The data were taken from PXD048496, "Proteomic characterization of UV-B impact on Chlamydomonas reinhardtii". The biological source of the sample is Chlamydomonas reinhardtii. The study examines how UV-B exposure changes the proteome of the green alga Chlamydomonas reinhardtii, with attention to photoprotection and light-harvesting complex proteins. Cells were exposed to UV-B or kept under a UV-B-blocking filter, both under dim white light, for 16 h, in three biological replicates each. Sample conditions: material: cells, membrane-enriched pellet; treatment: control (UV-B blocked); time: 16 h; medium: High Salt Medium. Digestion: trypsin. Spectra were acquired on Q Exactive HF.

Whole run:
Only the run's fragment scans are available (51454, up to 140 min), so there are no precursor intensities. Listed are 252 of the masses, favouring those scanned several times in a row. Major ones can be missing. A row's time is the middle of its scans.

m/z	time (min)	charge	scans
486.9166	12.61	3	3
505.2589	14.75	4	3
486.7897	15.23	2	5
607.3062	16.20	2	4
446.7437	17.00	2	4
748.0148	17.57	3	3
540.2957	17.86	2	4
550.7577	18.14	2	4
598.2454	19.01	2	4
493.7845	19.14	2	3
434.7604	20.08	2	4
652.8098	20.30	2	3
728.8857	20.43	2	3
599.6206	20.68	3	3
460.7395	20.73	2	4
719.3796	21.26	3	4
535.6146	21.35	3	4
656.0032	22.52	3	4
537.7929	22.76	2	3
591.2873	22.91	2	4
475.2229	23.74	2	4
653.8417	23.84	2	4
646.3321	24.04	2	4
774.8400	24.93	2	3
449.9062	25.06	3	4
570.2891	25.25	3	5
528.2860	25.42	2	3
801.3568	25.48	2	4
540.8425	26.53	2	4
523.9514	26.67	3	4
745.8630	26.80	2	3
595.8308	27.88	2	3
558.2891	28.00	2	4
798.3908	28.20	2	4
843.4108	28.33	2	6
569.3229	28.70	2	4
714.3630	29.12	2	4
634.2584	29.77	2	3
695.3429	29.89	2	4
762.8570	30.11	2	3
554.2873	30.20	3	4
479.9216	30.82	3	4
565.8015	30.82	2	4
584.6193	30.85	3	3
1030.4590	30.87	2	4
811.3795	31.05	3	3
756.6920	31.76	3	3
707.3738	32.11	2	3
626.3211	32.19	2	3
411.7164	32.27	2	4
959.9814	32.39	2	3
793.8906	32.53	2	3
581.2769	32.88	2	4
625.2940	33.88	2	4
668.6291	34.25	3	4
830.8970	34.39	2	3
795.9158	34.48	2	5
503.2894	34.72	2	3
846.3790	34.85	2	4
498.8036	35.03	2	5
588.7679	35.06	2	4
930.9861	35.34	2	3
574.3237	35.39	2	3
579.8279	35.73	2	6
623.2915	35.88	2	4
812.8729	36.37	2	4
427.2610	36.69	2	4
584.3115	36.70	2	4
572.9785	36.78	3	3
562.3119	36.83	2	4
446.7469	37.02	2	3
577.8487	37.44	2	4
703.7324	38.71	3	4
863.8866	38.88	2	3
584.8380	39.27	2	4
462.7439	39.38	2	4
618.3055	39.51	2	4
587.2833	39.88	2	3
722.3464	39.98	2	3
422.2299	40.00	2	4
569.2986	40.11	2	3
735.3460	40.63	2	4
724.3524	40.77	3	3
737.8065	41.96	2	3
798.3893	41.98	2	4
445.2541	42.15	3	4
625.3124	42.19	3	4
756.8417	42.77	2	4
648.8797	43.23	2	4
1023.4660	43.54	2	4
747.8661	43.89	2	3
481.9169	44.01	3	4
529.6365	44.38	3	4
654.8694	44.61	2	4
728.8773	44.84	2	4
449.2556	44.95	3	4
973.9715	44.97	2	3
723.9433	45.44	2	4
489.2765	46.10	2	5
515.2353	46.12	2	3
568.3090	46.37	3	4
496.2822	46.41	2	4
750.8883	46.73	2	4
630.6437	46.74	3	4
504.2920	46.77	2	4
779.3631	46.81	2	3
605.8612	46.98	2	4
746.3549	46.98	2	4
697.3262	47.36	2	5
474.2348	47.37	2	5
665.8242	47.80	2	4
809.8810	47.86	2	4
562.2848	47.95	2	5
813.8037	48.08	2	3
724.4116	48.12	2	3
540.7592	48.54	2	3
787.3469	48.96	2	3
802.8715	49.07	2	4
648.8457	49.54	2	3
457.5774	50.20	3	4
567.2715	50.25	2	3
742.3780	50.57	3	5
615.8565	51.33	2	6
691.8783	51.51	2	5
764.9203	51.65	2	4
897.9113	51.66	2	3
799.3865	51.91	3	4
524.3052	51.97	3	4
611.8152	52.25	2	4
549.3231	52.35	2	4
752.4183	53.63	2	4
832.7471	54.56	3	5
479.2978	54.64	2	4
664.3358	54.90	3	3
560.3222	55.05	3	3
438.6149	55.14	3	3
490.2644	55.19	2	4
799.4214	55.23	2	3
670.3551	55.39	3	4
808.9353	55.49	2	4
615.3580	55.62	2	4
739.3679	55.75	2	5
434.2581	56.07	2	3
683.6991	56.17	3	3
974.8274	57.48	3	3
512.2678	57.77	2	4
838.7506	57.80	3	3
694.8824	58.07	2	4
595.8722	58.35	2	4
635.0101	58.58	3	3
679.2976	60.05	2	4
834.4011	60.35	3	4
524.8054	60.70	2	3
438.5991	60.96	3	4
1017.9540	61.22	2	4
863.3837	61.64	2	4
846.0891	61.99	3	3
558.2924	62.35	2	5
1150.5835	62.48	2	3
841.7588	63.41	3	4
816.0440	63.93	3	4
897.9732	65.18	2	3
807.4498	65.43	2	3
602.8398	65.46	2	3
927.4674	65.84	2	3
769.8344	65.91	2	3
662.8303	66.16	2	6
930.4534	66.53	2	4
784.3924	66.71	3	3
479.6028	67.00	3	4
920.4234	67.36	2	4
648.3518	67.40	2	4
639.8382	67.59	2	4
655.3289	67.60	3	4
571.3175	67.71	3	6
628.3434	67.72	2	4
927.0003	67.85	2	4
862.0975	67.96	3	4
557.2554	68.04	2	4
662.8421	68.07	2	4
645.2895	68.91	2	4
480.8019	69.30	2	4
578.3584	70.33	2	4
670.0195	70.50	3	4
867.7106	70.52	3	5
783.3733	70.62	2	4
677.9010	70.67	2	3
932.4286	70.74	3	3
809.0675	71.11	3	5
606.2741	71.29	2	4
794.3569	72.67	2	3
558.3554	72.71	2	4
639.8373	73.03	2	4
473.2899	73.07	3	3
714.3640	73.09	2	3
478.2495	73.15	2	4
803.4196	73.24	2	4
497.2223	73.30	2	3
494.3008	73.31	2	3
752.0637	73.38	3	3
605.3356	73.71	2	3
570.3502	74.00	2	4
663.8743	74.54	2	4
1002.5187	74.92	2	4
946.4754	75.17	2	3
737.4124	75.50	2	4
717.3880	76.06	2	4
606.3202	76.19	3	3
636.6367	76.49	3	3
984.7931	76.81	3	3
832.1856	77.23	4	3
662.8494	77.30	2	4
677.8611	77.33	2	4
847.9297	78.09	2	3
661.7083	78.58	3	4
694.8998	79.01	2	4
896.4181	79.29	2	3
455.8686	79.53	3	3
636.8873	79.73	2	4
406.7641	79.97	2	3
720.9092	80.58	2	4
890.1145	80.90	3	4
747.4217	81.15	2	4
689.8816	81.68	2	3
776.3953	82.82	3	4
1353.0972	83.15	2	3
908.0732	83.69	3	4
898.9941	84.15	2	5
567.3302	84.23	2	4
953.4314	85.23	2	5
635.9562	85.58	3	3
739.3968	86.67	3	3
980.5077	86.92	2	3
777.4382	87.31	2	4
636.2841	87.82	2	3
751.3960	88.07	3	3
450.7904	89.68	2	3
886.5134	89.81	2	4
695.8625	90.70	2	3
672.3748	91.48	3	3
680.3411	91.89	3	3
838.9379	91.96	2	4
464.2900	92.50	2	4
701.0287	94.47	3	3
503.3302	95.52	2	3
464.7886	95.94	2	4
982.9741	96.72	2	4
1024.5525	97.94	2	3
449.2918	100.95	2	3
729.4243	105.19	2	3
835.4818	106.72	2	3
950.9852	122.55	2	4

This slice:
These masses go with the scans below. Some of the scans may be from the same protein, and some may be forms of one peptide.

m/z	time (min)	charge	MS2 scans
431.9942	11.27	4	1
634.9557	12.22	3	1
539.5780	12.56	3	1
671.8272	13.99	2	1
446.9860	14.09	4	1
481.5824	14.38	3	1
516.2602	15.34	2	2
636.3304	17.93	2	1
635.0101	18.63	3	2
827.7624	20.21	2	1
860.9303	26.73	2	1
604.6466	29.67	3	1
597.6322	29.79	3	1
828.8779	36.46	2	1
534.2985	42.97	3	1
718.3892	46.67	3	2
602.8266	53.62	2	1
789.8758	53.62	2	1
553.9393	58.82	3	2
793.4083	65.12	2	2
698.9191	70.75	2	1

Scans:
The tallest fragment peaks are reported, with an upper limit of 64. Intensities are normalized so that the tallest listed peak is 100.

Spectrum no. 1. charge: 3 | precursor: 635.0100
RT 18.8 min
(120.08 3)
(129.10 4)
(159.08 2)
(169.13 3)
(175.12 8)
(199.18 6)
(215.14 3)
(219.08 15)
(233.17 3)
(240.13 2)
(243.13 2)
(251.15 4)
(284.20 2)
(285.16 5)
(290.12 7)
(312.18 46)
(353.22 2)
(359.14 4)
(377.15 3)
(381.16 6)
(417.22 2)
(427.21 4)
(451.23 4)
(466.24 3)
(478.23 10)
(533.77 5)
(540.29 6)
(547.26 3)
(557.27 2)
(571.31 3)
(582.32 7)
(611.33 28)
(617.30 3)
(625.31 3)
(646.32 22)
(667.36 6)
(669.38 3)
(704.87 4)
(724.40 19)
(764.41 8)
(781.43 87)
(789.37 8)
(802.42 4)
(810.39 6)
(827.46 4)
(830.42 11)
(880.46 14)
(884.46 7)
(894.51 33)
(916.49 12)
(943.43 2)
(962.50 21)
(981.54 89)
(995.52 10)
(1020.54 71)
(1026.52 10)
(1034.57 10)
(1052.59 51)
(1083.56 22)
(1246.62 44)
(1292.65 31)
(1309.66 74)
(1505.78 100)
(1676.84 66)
Assignment: LLGNPVPEAPVRNEQNR
Estimated confidence: 99%
Other contenders: none
From: TPM domain-containing protein (CHLRE_03g182150v5, A8JH60)
What each peak is: y1 (175.12), a2 (199.18), b3 (284.20), int(LGN) (285.16), y3 (417.22), y9-17^2 (533.77), y12^2 (704.87), y15-17^2 (830.42), y9 (1083.56), y11 (1309.66), y13 (1505.78), y15 (1676.84)

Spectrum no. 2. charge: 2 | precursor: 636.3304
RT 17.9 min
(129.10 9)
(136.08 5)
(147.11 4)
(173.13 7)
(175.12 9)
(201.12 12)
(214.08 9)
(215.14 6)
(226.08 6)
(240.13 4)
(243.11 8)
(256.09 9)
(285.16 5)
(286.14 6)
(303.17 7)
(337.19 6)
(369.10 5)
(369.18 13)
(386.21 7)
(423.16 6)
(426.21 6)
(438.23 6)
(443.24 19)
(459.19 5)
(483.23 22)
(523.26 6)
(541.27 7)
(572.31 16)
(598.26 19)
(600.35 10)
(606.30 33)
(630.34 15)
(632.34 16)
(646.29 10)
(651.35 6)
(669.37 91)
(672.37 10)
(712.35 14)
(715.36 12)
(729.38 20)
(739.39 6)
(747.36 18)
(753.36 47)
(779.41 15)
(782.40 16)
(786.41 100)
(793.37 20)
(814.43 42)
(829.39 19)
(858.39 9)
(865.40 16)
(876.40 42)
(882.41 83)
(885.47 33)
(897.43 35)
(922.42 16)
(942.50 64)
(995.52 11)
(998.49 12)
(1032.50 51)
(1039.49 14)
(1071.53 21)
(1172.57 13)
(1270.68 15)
Assignment: SLEGVGGPGTIER
Estimated confidence: 99%
Other contenders: none
From: Protein kinase domain-containing protein (CHLRE_10g431950v5, A0A2K3D9X3)
What each peak is: a2 (173.13), y1 (175.12), b2 (201.12), int(EGV) (286.14), b4-18 (369.18), y9^2 (443.24), y6 (672.37), y7-17 (712.35), y7 (729.38), y8 (786.41), y9 (885.47), y10 (942.50), y11 (1071.53)

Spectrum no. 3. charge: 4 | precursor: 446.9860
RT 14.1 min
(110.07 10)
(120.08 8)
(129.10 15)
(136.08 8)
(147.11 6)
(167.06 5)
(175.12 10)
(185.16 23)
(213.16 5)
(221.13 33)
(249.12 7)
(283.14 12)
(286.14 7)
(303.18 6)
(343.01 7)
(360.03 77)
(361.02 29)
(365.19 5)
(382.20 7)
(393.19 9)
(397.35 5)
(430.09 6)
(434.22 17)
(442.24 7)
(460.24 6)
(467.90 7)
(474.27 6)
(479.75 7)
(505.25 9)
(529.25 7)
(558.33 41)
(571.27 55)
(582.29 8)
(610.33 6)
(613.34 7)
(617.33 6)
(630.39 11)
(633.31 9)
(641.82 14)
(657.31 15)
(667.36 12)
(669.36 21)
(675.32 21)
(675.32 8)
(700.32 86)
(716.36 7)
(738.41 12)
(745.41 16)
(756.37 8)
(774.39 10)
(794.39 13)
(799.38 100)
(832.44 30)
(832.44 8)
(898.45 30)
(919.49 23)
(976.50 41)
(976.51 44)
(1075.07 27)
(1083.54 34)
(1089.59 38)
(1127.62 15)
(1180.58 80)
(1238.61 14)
Assignment: VLPGHTPGQVVEHMQR
Estimated confidence: 99%
Other contenders: none
From: Peptidase M20 dimerisation domain-containing protein (CHLRE_12g508500v5, A8IKB4)
What each peak is: imm. H (110.07), y1 (175.12), a2 (185.16), b2 (213.16), int(PGQ) (283.14), y4^2 (286.14), y2 (303.18), int(PGHT) (393.19), y3 (434.22), y8-17^2 (505.25), y4 (571.27), y10-17^2 (582.29), b13-18^2 (667.36), y5 (700.32), y6 (799.38), y7 (898.45), y9 (1083.54), y10 (1180.58)
Likely also present: TFLGSSDKLQNK (3+, m/z 446.57): y1 (147.11), b2 (249.12), y5 (630.39), y8 (919.49), y9 (976.51), y10 (1089.59)

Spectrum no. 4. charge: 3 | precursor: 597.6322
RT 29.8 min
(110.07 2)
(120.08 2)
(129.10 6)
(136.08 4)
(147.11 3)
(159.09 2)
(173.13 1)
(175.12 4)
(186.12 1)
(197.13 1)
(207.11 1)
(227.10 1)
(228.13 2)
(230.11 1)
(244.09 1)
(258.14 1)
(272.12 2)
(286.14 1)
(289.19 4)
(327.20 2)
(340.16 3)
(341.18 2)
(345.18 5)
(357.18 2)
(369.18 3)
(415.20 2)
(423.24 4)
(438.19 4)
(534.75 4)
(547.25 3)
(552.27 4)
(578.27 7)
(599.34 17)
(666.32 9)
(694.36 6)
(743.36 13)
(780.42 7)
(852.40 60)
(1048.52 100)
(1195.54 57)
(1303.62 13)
Assignment: TAVDGGKNPVWNETFR
Estimated confidence: 90%
Other contenders: none
From: C2 domain-containing protein (CHLRE_02g110350v5, A0A2K3E2Y6)
What each peak is: imm. F (120.08), imm. W (159.09), y1 (175.12), int(GK) (186.12), int(PV) (197.13), int(NE) (244.09), int(VDG) (272.12), b4-18 (369.18), y3 (423.24), y4 (552.27), y5 (666.32), b8 (743.36), y6 (852.40), y8 (1048.52)

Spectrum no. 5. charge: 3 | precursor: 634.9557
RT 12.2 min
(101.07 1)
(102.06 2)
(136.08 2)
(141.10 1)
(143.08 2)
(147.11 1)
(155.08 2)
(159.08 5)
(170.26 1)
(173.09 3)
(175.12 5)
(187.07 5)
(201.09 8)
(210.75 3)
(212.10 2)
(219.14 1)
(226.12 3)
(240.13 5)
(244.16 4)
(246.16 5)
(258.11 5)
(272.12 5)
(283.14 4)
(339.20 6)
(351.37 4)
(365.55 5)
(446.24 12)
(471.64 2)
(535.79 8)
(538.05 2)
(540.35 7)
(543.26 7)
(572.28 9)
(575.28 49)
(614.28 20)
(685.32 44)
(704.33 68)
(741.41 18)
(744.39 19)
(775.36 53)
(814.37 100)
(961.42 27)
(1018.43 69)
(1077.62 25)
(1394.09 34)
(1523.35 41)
Assignment: GRAEEAAEAGGEAEEAEAR
Estimated confidence: 90%
Other contenders: none
From: Uncharacterized protein (CHLRE_07g357450v5, A0A2K3DLS5)
What each peak is: imm. E (102.06), int(AA) (143.08), int(GE-28) (159.08), int(AE-28) (173.09), y1 (175.12), int(GE) (187.07), int(AE) (201.09), y2 (246.16), int(EAG) (258.11), int(EAA) (272.12), y4 (446.24), b5 (543.26), y5 (575.28), b6 (614.28), b7 (685.32), y6 (704.33), y7 (775.36), b8 (814.37), y9 (961.42), y10 (1018.43)

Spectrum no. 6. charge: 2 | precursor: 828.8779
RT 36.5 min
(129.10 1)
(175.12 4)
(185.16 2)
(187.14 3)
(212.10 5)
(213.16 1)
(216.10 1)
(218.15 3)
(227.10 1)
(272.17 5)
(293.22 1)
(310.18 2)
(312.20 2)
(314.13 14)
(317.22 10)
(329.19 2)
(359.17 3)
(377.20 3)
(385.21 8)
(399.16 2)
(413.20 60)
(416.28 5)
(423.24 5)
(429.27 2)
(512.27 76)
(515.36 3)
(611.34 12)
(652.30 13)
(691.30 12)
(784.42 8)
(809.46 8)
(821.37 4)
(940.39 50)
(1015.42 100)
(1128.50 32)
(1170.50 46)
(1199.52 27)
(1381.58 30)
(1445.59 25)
Assignment: TLNEAIGEYSSDAMR
Estimated confidence: 90%
Other contenders: none
From: Leucine--tRNA ligase (CHLRE_06g293582v5, A0A2K3DQF5)
What each peak is: y1 (175.12), a2 (187.14), b3 (329.19), y3 (377.20), y8-18 (940.39), y9 (1015.42), y10 (1128.50)

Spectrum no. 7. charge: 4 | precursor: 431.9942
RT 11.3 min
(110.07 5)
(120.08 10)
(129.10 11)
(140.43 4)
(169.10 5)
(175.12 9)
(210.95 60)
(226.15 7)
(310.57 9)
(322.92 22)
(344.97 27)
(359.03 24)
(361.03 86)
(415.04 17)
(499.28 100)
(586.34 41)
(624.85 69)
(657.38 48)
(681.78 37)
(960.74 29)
Assignment: FAKPAAAAPSRPAATAAR
Estimated confidence: 60%
Other contenders: something else (confidence 40%)
From: Protein kinase domain-containing protein (CHLRE_13g575300v5, A0A2K3D029), if the peptide is right
What each peak is: imm. F (120.08), y1 (175.12), y10^2 (499.28), b6 (586.34), b7 (657.38)

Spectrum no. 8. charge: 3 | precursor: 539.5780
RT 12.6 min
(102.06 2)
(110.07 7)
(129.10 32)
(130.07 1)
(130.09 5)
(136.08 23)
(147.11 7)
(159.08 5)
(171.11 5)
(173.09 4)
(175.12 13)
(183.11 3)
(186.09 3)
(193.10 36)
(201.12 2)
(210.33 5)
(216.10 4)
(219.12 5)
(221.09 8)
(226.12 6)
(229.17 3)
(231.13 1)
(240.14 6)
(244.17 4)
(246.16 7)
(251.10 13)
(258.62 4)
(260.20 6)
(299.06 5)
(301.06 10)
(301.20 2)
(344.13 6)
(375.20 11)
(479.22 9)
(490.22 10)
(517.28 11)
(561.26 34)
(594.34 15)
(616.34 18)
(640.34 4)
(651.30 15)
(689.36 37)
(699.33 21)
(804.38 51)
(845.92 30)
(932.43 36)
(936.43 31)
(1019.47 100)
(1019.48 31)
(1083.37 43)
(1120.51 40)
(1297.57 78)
Assignment: GYVDYSQDKADEAR
Estimated confidence: 99%
Other contenders: none
From: EF-hand domain-containing protein (CHLRE_10g466650v5, A8I1S7)
What each peak is: imm. E (102.06), imm. Y (136.08), y1 (175.12), a2 (193.10), int(SQ) (216.10), b2 (221.09), y2 (246.16), int(YS) (251.10), y3 (375.20), y4 (490.22), y5 (561.26), y6 (689.36), y7 (804.38), y8 (932.43), y9 (1019.48), y11 (1297.57)

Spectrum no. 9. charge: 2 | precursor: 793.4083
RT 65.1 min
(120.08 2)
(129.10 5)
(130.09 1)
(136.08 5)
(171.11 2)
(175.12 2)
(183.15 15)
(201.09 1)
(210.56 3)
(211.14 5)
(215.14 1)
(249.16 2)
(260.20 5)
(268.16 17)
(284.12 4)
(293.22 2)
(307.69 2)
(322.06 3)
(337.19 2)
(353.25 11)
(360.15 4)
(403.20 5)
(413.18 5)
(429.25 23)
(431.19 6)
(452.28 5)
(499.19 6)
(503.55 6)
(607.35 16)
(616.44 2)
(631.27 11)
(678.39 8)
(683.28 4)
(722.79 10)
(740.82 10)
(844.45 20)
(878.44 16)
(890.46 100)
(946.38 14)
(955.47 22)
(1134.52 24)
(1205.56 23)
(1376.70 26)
Assignment: PLGLAEDPDAFAELK
Estimated confidence: 99%
Other contenders: none
From: Chlorophyll a-b binding protein, chloroplastic (Lhcb3, Q9ZSJ4)
What each peak is: imm. F (120.08), y1-18 (129.10), y1-17 (130.09), int(LG) (171.11), a2 (183.15), int(AE) (201.09), b2 (211.14), y2 (260.20), b3 (268.16), int(PDA) (284.12), y5 (607.35), int(PDAFAE) (631.27), y8 (890.46), y10 (1134.52), y11 (1205.56)

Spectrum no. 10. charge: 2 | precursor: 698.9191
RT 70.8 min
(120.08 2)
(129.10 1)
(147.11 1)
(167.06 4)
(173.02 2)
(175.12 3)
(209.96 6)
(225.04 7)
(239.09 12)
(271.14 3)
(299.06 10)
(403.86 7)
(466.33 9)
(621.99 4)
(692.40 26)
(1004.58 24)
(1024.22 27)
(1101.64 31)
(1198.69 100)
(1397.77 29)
Assignment: VVPPAQLLVFSAR
Estimated confidence: 90%
Other contenders: none
From: Sulfotransferase (CHLRE_01g028900v5, A0A2K3E6J6)
What each peak is: imm. F (120.08), y1 (175.12), y6 (692.40), y9 (1004.58), y10 (1101.64), y11 (1198.69)

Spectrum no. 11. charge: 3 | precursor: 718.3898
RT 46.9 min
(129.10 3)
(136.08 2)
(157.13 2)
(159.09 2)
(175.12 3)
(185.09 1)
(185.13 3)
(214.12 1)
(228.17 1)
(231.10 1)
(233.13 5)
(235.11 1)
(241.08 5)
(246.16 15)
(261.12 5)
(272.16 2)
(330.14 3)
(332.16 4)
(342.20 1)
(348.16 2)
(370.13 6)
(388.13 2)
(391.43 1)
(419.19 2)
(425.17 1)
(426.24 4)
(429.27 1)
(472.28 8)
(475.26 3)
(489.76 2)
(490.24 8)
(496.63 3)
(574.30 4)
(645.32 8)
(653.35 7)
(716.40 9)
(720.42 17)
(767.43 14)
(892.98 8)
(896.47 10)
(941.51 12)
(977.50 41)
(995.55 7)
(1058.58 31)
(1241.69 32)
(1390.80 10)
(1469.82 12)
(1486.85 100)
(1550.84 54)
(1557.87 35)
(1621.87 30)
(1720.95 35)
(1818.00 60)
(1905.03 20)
Assignment: ALSPYAPPLM[Oxidation]RPLLANADAR
Estimated confidence: 90%
Other contenders: none
From: Peptidase M20 dimerisation domain-containing protein (CHLRE_12g508500v5, A8IKB4)
What each peak is: imm. Y (136.08), a2 (157.13), y1 (175.12), b2 (185.13), y2 (246.16), b3 (272.16), int(SPY-18) (330.14), int(PYA) (332.16), int(SPY) (348.16), int(SPYA) (419.19), y16^2 (892.98), y17^2 (941.51), y14-64 (1486.85), y14 (1550.84), y15 (1621.87), y16-64 (1720.95), y17-64 (1818.00), y18-64 (1905.03)

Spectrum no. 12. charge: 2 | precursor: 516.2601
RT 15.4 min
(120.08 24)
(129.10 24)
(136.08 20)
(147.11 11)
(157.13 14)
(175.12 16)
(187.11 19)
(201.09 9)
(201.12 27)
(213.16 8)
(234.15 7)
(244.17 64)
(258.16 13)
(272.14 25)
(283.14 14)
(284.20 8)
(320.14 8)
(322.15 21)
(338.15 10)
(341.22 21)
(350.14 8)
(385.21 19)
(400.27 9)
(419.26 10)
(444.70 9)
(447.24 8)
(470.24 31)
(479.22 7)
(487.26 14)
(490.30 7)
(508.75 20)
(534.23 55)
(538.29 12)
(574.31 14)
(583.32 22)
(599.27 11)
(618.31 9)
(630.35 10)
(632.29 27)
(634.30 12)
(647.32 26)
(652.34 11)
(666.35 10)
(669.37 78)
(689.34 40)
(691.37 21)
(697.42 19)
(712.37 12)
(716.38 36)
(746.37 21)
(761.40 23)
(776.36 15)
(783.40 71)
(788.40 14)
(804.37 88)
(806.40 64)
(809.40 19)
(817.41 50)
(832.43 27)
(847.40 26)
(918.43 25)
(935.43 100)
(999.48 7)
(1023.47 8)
Assignment: LAAEIPDM[Oxidation]R
Estimated confidence: 90%
Other contenders: none
From: Letm1 RBD domain-containing protein (CHLRE_12g538700v5, A8IVB2)
What each peak is: a2 (157.13), y1 (175.12), y2-64 (258.16), y2 (322.15), b4 (385.21), y4-64 (470.24), y4 (534.23), y5-64 (583.32), y5 (647.32), y6 (776.36), y7-64 (783.40), y7 (847.40), y8 (918.43)

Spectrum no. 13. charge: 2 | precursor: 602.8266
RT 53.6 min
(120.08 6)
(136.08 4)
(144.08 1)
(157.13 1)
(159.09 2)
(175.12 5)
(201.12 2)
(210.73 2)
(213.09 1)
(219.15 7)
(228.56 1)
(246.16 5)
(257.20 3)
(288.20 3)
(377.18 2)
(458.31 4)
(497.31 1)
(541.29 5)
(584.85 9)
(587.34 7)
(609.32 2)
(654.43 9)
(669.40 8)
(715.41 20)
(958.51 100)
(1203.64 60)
Assignment: FVGWQEAVLR
Estimated confidence: 99%
Other contenders: none
From: Leucine--tRNA ligase (CHLRE_06g293582v5, A0A2K3DQF5)
What each peak is: imm. F (120.08), imm. W (159.09), y1 (175.12), a2 (219.15), y2 (288.20), y4 (458.31), y5 (587.34), y6 (715.41), y8 (958.51)

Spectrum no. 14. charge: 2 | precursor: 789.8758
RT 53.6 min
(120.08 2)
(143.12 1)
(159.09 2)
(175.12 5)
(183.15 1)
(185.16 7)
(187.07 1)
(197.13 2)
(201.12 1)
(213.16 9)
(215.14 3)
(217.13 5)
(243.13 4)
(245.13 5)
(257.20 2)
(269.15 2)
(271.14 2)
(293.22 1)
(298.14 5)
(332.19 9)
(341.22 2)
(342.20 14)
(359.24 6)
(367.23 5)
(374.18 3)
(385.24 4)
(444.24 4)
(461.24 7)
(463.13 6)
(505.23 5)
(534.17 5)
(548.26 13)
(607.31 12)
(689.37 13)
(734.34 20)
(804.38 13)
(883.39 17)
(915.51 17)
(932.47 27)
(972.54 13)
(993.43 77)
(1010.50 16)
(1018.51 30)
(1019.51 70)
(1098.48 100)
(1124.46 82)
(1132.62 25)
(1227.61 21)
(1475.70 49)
Assignment: VLELMGSDWSEAGGK
Estimated confidence: 99%
Other contenders: none
From: Peptidase M20 dimerisation domain-containing protein (CHLRE_12g508500v5, A8IKB4)
What each peak is: imm. W (159.09), a2 (185.16), b2 (213.16), y4 (332.19), b3 (342.20), int(ELM) (374.18), y5 (461.24), y6 (548.26), y7 (734.34), y10 (993.43), y11 (1124.46)

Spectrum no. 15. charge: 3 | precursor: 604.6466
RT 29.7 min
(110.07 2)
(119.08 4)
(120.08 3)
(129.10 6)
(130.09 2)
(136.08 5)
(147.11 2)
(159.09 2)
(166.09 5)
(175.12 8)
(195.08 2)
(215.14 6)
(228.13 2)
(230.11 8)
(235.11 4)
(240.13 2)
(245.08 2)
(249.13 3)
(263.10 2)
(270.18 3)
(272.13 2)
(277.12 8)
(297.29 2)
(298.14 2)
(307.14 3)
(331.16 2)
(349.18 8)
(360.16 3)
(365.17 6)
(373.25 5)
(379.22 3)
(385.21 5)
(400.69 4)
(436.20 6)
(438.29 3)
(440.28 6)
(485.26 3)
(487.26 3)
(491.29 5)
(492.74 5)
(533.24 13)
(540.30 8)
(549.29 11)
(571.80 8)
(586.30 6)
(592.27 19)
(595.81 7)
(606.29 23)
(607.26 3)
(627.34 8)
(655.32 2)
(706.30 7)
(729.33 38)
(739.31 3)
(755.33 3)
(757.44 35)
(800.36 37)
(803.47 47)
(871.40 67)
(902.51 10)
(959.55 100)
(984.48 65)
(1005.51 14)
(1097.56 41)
Assignment: TQTLDGVIIAAHGADSSR
Estimated confidence: 99%
Other contenders: none
From: Uncharacterized protein (CHLRE_17g734450v5, A8IW44)
What each peak is: imm. H (110.07), y1 (175.12), int(TL) (215.14), b2 (230.11), int(GVI) (270.18), int(DGV) (272.13), b3 (331.16), y3 (349.18), y7^2 (365.17), int(LDGV) (385.21), y8^2 (400.69), y9^2 (436.20), y10^2 (492.74), y11^2 (549.29), y6 (592.27), y13^2 (627.34), y7 (729.33), y8 (800.36), y9 (871.40), y10 (984.48), y11 (1097.56)

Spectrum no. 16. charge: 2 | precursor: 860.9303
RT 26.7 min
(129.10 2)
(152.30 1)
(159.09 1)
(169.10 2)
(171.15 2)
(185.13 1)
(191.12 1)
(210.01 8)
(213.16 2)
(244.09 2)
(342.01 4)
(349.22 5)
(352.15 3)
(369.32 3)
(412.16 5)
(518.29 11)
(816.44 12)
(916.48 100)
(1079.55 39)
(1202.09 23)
Assignment: VLENWYPTAEAGKDK
Estimated confidence: 90%
Other contenders: none
From: TPM domain-containing protein (CHLRE_03g182150v5, A8JH60)
What each peak is: y1-18 (129.10), imm. W (159.09), b2 (213.16), int(EN) (244.09), y5 (518.29), y9 (916.48), y10 (1079.55)

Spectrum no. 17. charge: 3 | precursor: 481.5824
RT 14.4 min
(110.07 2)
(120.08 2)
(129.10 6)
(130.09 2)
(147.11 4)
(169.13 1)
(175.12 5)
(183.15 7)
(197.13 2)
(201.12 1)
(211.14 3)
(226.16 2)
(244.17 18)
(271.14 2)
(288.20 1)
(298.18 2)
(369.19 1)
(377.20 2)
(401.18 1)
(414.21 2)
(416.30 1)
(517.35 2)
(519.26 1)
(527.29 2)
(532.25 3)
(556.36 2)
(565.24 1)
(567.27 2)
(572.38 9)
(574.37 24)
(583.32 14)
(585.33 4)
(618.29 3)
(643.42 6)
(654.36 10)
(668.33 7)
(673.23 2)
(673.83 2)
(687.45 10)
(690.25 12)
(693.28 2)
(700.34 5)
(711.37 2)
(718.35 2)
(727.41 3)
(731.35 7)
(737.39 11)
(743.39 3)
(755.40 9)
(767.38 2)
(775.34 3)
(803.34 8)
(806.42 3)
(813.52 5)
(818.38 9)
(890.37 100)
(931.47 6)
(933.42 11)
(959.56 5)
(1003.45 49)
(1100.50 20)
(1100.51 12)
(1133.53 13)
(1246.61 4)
Assignment: VPISIC[Carbamidomethyl]EERDPK
Estimated confidence: 90%
Other contenders: none
From: Adenylyl-sulfate kinase (EZY13, A2PZC4)
What each peak is: y1-18 (129.10), y1-17 (130.09), y1 (147.11), a2 (169.13), b2 (197.13), y2-18 (226.16), y2 (244.17), y9^2 (567.27), y7 (933.42), y9 (1133.53), y10 (1246.61)

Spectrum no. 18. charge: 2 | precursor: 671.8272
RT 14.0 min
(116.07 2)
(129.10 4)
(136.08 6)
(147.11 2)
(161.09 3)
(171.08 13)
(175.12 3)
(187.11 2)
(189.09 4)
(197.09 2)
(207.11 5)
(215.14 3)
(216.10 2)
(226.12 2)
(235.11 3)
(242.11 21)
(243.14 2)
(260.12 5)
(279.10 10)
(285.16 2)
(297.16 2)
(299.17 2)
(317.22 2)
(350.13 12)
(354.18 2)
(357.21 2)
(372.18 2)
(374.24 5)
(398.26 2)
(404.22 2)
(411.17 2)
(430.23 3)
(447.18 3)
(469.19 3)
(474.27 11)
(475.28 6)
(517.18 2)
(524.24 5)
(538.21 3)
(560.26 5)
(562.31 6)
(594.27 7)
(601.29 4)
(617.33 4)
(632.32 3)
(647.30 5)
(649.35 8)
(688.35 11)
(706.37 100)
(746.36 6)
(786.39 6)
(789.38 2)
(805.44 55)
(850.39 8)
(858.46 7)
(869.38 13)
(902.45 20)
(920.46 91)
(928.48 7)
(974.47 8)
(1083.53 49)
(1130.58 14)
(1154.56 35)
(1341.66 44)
Assignment: STAYDVGSSTNIK
Estimated confidence: 99%
Other contenders: none
From: Adenylyl-sulfate kinase (EZY13, A2PZC4)
What each peak is: y1-18 (129.10), imm. Y (136.08), y1 (147.11), a2 (161.09), b2-18 (171.08), b2 (189.09), int(AY-28) (207.11), int(TN) (216.10), int(AY) (235.11), b3-18 (242.11), b3 (260.12), int(AYD) (350.13), y3-17 (357.21), y3 (374.24), y4 (475.28), b5 (538.21), y5 (562.31), y6-17 (632.32), y6 (649.35), y7 (706.37), y8 (805.44), y9-18 (902.45), y9 (920.46), y10 (1083.53), y11 (1154.56)

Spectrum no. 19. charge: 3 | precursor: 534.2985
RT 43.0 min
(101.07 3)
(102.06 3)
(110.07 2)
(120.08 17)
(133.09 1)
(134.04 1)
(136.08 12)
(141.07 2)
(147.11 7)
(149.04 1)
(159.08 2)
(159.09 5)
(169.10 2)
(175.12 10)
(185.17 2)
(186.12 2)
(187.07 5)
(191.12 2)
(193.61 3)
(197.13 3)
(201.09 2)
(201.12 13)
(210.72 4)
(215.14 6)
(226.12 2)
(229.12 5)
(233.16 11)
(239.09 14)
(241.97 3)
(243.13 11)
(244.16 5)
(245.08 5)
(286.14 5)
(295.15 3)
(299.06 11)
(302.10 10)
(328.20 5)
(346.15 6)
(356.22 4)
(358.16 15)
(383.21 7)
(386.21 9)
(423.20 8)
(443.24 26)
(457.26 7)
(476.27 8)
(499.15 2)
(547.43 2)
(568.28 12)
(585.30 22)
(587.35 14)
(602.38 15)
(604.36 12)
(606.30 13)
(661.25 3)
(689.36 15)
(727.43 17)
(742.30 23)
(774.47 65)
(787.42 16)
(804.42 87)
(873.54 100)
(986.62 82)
Assignment: AGEDIEIVGLKDTIK
Estimated confidence: 90%
Other contenders: none
From: Elongation factor Tu (CHLRE_06g259150v5, A0A2K3DML6)
What each peak is: a2 (101.07), imm. E (102.06), y1 (147.11), int(GED) (302.10), int(EDI) (358.16), y4 (476.27), y5 (604.36), y7 (774.47), y8 (873.54), y9 (986.62)

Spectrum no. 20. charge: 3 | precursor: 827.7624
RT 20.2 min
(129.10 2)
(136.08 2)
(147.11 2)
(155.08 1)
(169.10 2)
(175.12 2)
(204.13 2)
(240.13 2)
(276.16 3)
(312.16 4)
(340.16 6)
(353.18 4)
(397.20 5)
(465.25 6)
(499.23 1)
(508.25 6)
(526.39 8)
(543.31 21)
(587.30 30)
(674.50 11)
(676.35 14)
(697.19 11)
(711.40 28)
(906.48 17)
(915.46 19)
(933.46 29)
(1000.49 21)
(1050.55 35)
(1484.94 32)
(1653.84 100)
Assignment: APAPGAPAAAASPSVSAGPGGGAPAPAVEK
Estimated confidence: 90%
Other contenders: none
From: Protein kinase domain-containing protein (CHLRE_10g431950v5, A0A2K3D9X3)
What each peak is: y1-18 (129.10), y1 (147.11), b2 (169.10), b3 (240.13), y2 (276.16), int(PGGGA) (340.16), b6 (465.25), y5 (543.31), y7 (711.40), b12-18 (915.46), b12 (933.46), y24-17^2 (1000.49), y12 (1050.55)

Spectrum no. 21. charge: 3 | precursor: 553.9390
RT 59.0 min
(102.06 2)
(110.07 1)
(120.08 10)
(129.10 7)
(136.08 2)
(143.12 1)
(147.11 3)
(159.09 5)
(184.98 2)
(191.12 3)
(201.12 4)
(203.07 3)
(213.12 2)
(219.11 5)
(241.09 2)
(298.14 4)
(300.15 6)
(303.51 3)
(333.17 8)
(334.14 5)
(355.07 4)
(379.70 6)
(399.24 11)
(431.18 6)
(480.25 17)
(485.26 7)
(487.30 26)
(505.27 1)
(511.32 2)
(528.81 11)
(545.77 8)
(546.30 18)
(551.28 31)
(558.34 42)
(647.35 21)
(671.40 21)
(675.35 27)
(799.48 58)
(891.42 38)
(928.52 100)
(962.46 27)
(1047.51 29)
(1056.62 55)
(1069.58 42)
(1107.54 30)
Assignment: RLEFETDAFAFADK
Estimated confidence: 99%
Other contenders: none
From: TPM domain-containing protein (CHLRE_03g182150v5, A8JH60)
What each peak is: imm. E (102.06), imm. F (120.08), y1-18 (129.10), y1 (147.11), b3-18^2 (191.12), y3 (333.17), int(DAF) (334.14), b6-18^2 (379.70), b3 (399.24), y4 (480.25), b4 (546.30), y5 (551.28), a5 (647.35), b5 (675.35), b7 (891.42), b8 (962.46)

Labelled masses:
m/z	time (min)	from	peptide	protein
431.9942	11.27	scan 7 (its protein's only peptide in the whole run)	FAKPAAAAPSRPAATAAR (uncertain)	Protein kinase domain-containing protein (A0A2K3D029), if the peptide is right (rests on one peptide)
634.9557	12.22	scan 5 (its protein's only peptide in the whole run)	GRAEEAAEAGGEAEEAEAR	Uncharacterized protein (A0A2K3DLS5) (rests on one peptide)
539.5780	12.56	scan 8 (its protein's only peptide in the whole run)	GYVDYSQDKADEAR	EF-hand domain-containing protein (A8I1S7) (rests on one peptide)
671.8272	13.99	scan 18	STAYDVGSSTNIK	EZY13
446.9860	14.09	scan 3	VLPGHTPGQVVEHMQR	Peptidase M20 dimerisation domain-containing protein (A8IKB4)
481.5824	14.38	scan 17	VPISIC[Carbamidomethyl]EERDPK	EZY13
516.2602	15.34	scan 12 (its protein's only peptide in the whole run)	LAAEIPDM[Oxidation]R	Letm1 RBD domain-containing protein (A8IVB2) (rests on one peptide)
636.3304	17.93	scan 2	SLEGVGGPGTIER	Protein kinase domain-containing protein (A0A2K3D9X3)
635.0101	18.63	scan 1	LLGNPVPEAPVRNEQNR	TPM domain-containing protein (A8JH60)
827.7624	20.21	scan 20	APAPGAPAAAASPSVSAGPGGGAPAPAVEK	Protein kinase domain-containing protein (A0A2K3D9X3)
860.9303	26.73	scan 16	VLENWYPTAEAGKDK	TPM domain-containing protein (A8JH60)
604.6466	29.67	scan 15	TQTLDGVIIAAHGADSSR	Uncharacterized protein (A8IW44)
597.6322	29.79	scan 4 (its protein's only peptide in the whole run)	TAVDGGKNPVWNETFR	C2 domain-containing protein (A0A2K3E2Y6) (rests on one peptide)
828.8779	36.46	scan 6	TLNEAIGEYSSDAMR	Leucine--tRNA ligase (A0A2K3DQF5)
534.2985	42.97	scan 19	AGEDIEIVGLKDTIK	Elongation factor Tu (A0A2K3DML6)
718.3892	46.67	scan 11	ALSPYAPPLM[Oxidation]RPLLANADAR	Peptidase M20 dimerisation domain-containing protein (A8IKB4)
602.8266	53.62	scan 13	FVGWQEAVLR	Leucine--tRNA ligase (A0A2K3DQF5)
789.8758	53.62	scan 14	VLELMGSDWSEAGGK	Peptidase M20 dimerisation domain-containing protein (A8IKB4)
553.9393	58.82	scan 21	RLEFETDAFAFADK	TPM domain-containing protein (A8JH60)
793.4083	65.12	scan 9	PLGLAEDPDAFAELK	Lhcb3
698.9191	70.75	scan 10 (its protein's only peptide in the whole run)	VVPPAQLLVFSAR	Sulfotransferase (A0A2K3E6J6) (rests on one peptide)

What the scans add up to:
- Scans 1, 16 and 21: 3 peptides of TPM domain-containing protein (CHLRE_03g182150v5, A8JH60). These scans cover residues 115-143 and 204-220 of its 263 residues.
- Scans 2 and 20: 2 peptides of Protein kinase domain-containing protein (CHLRE_10g431950v5, A0A2K3D9X3). These scans cover residues 472-484 and 1315-1344 of its 1399 residues.
- Scans 3, 11 and 14: 3 peptides of Peptidase M20 dimerisation domain-containing protein (CHLRE_12g508500v5, A8IKB4). These scans cover residues 307-326, 381-396 and 515-529 of its 537 residues.
- Scans 6 and 13: 2 peptides of Leucine--tRNA ligase (CHLRE_06g293582v5, A0A2K3DQF5). These scans cover residues 116-130 and 337-346 of its 482 residues.
- Scans 17 and 18: 2 peptides of Adenylyl-sulfate kinase (EZY13, A2PZC4). These scans cover residues 31-43 and 168-179 of its 247 residues.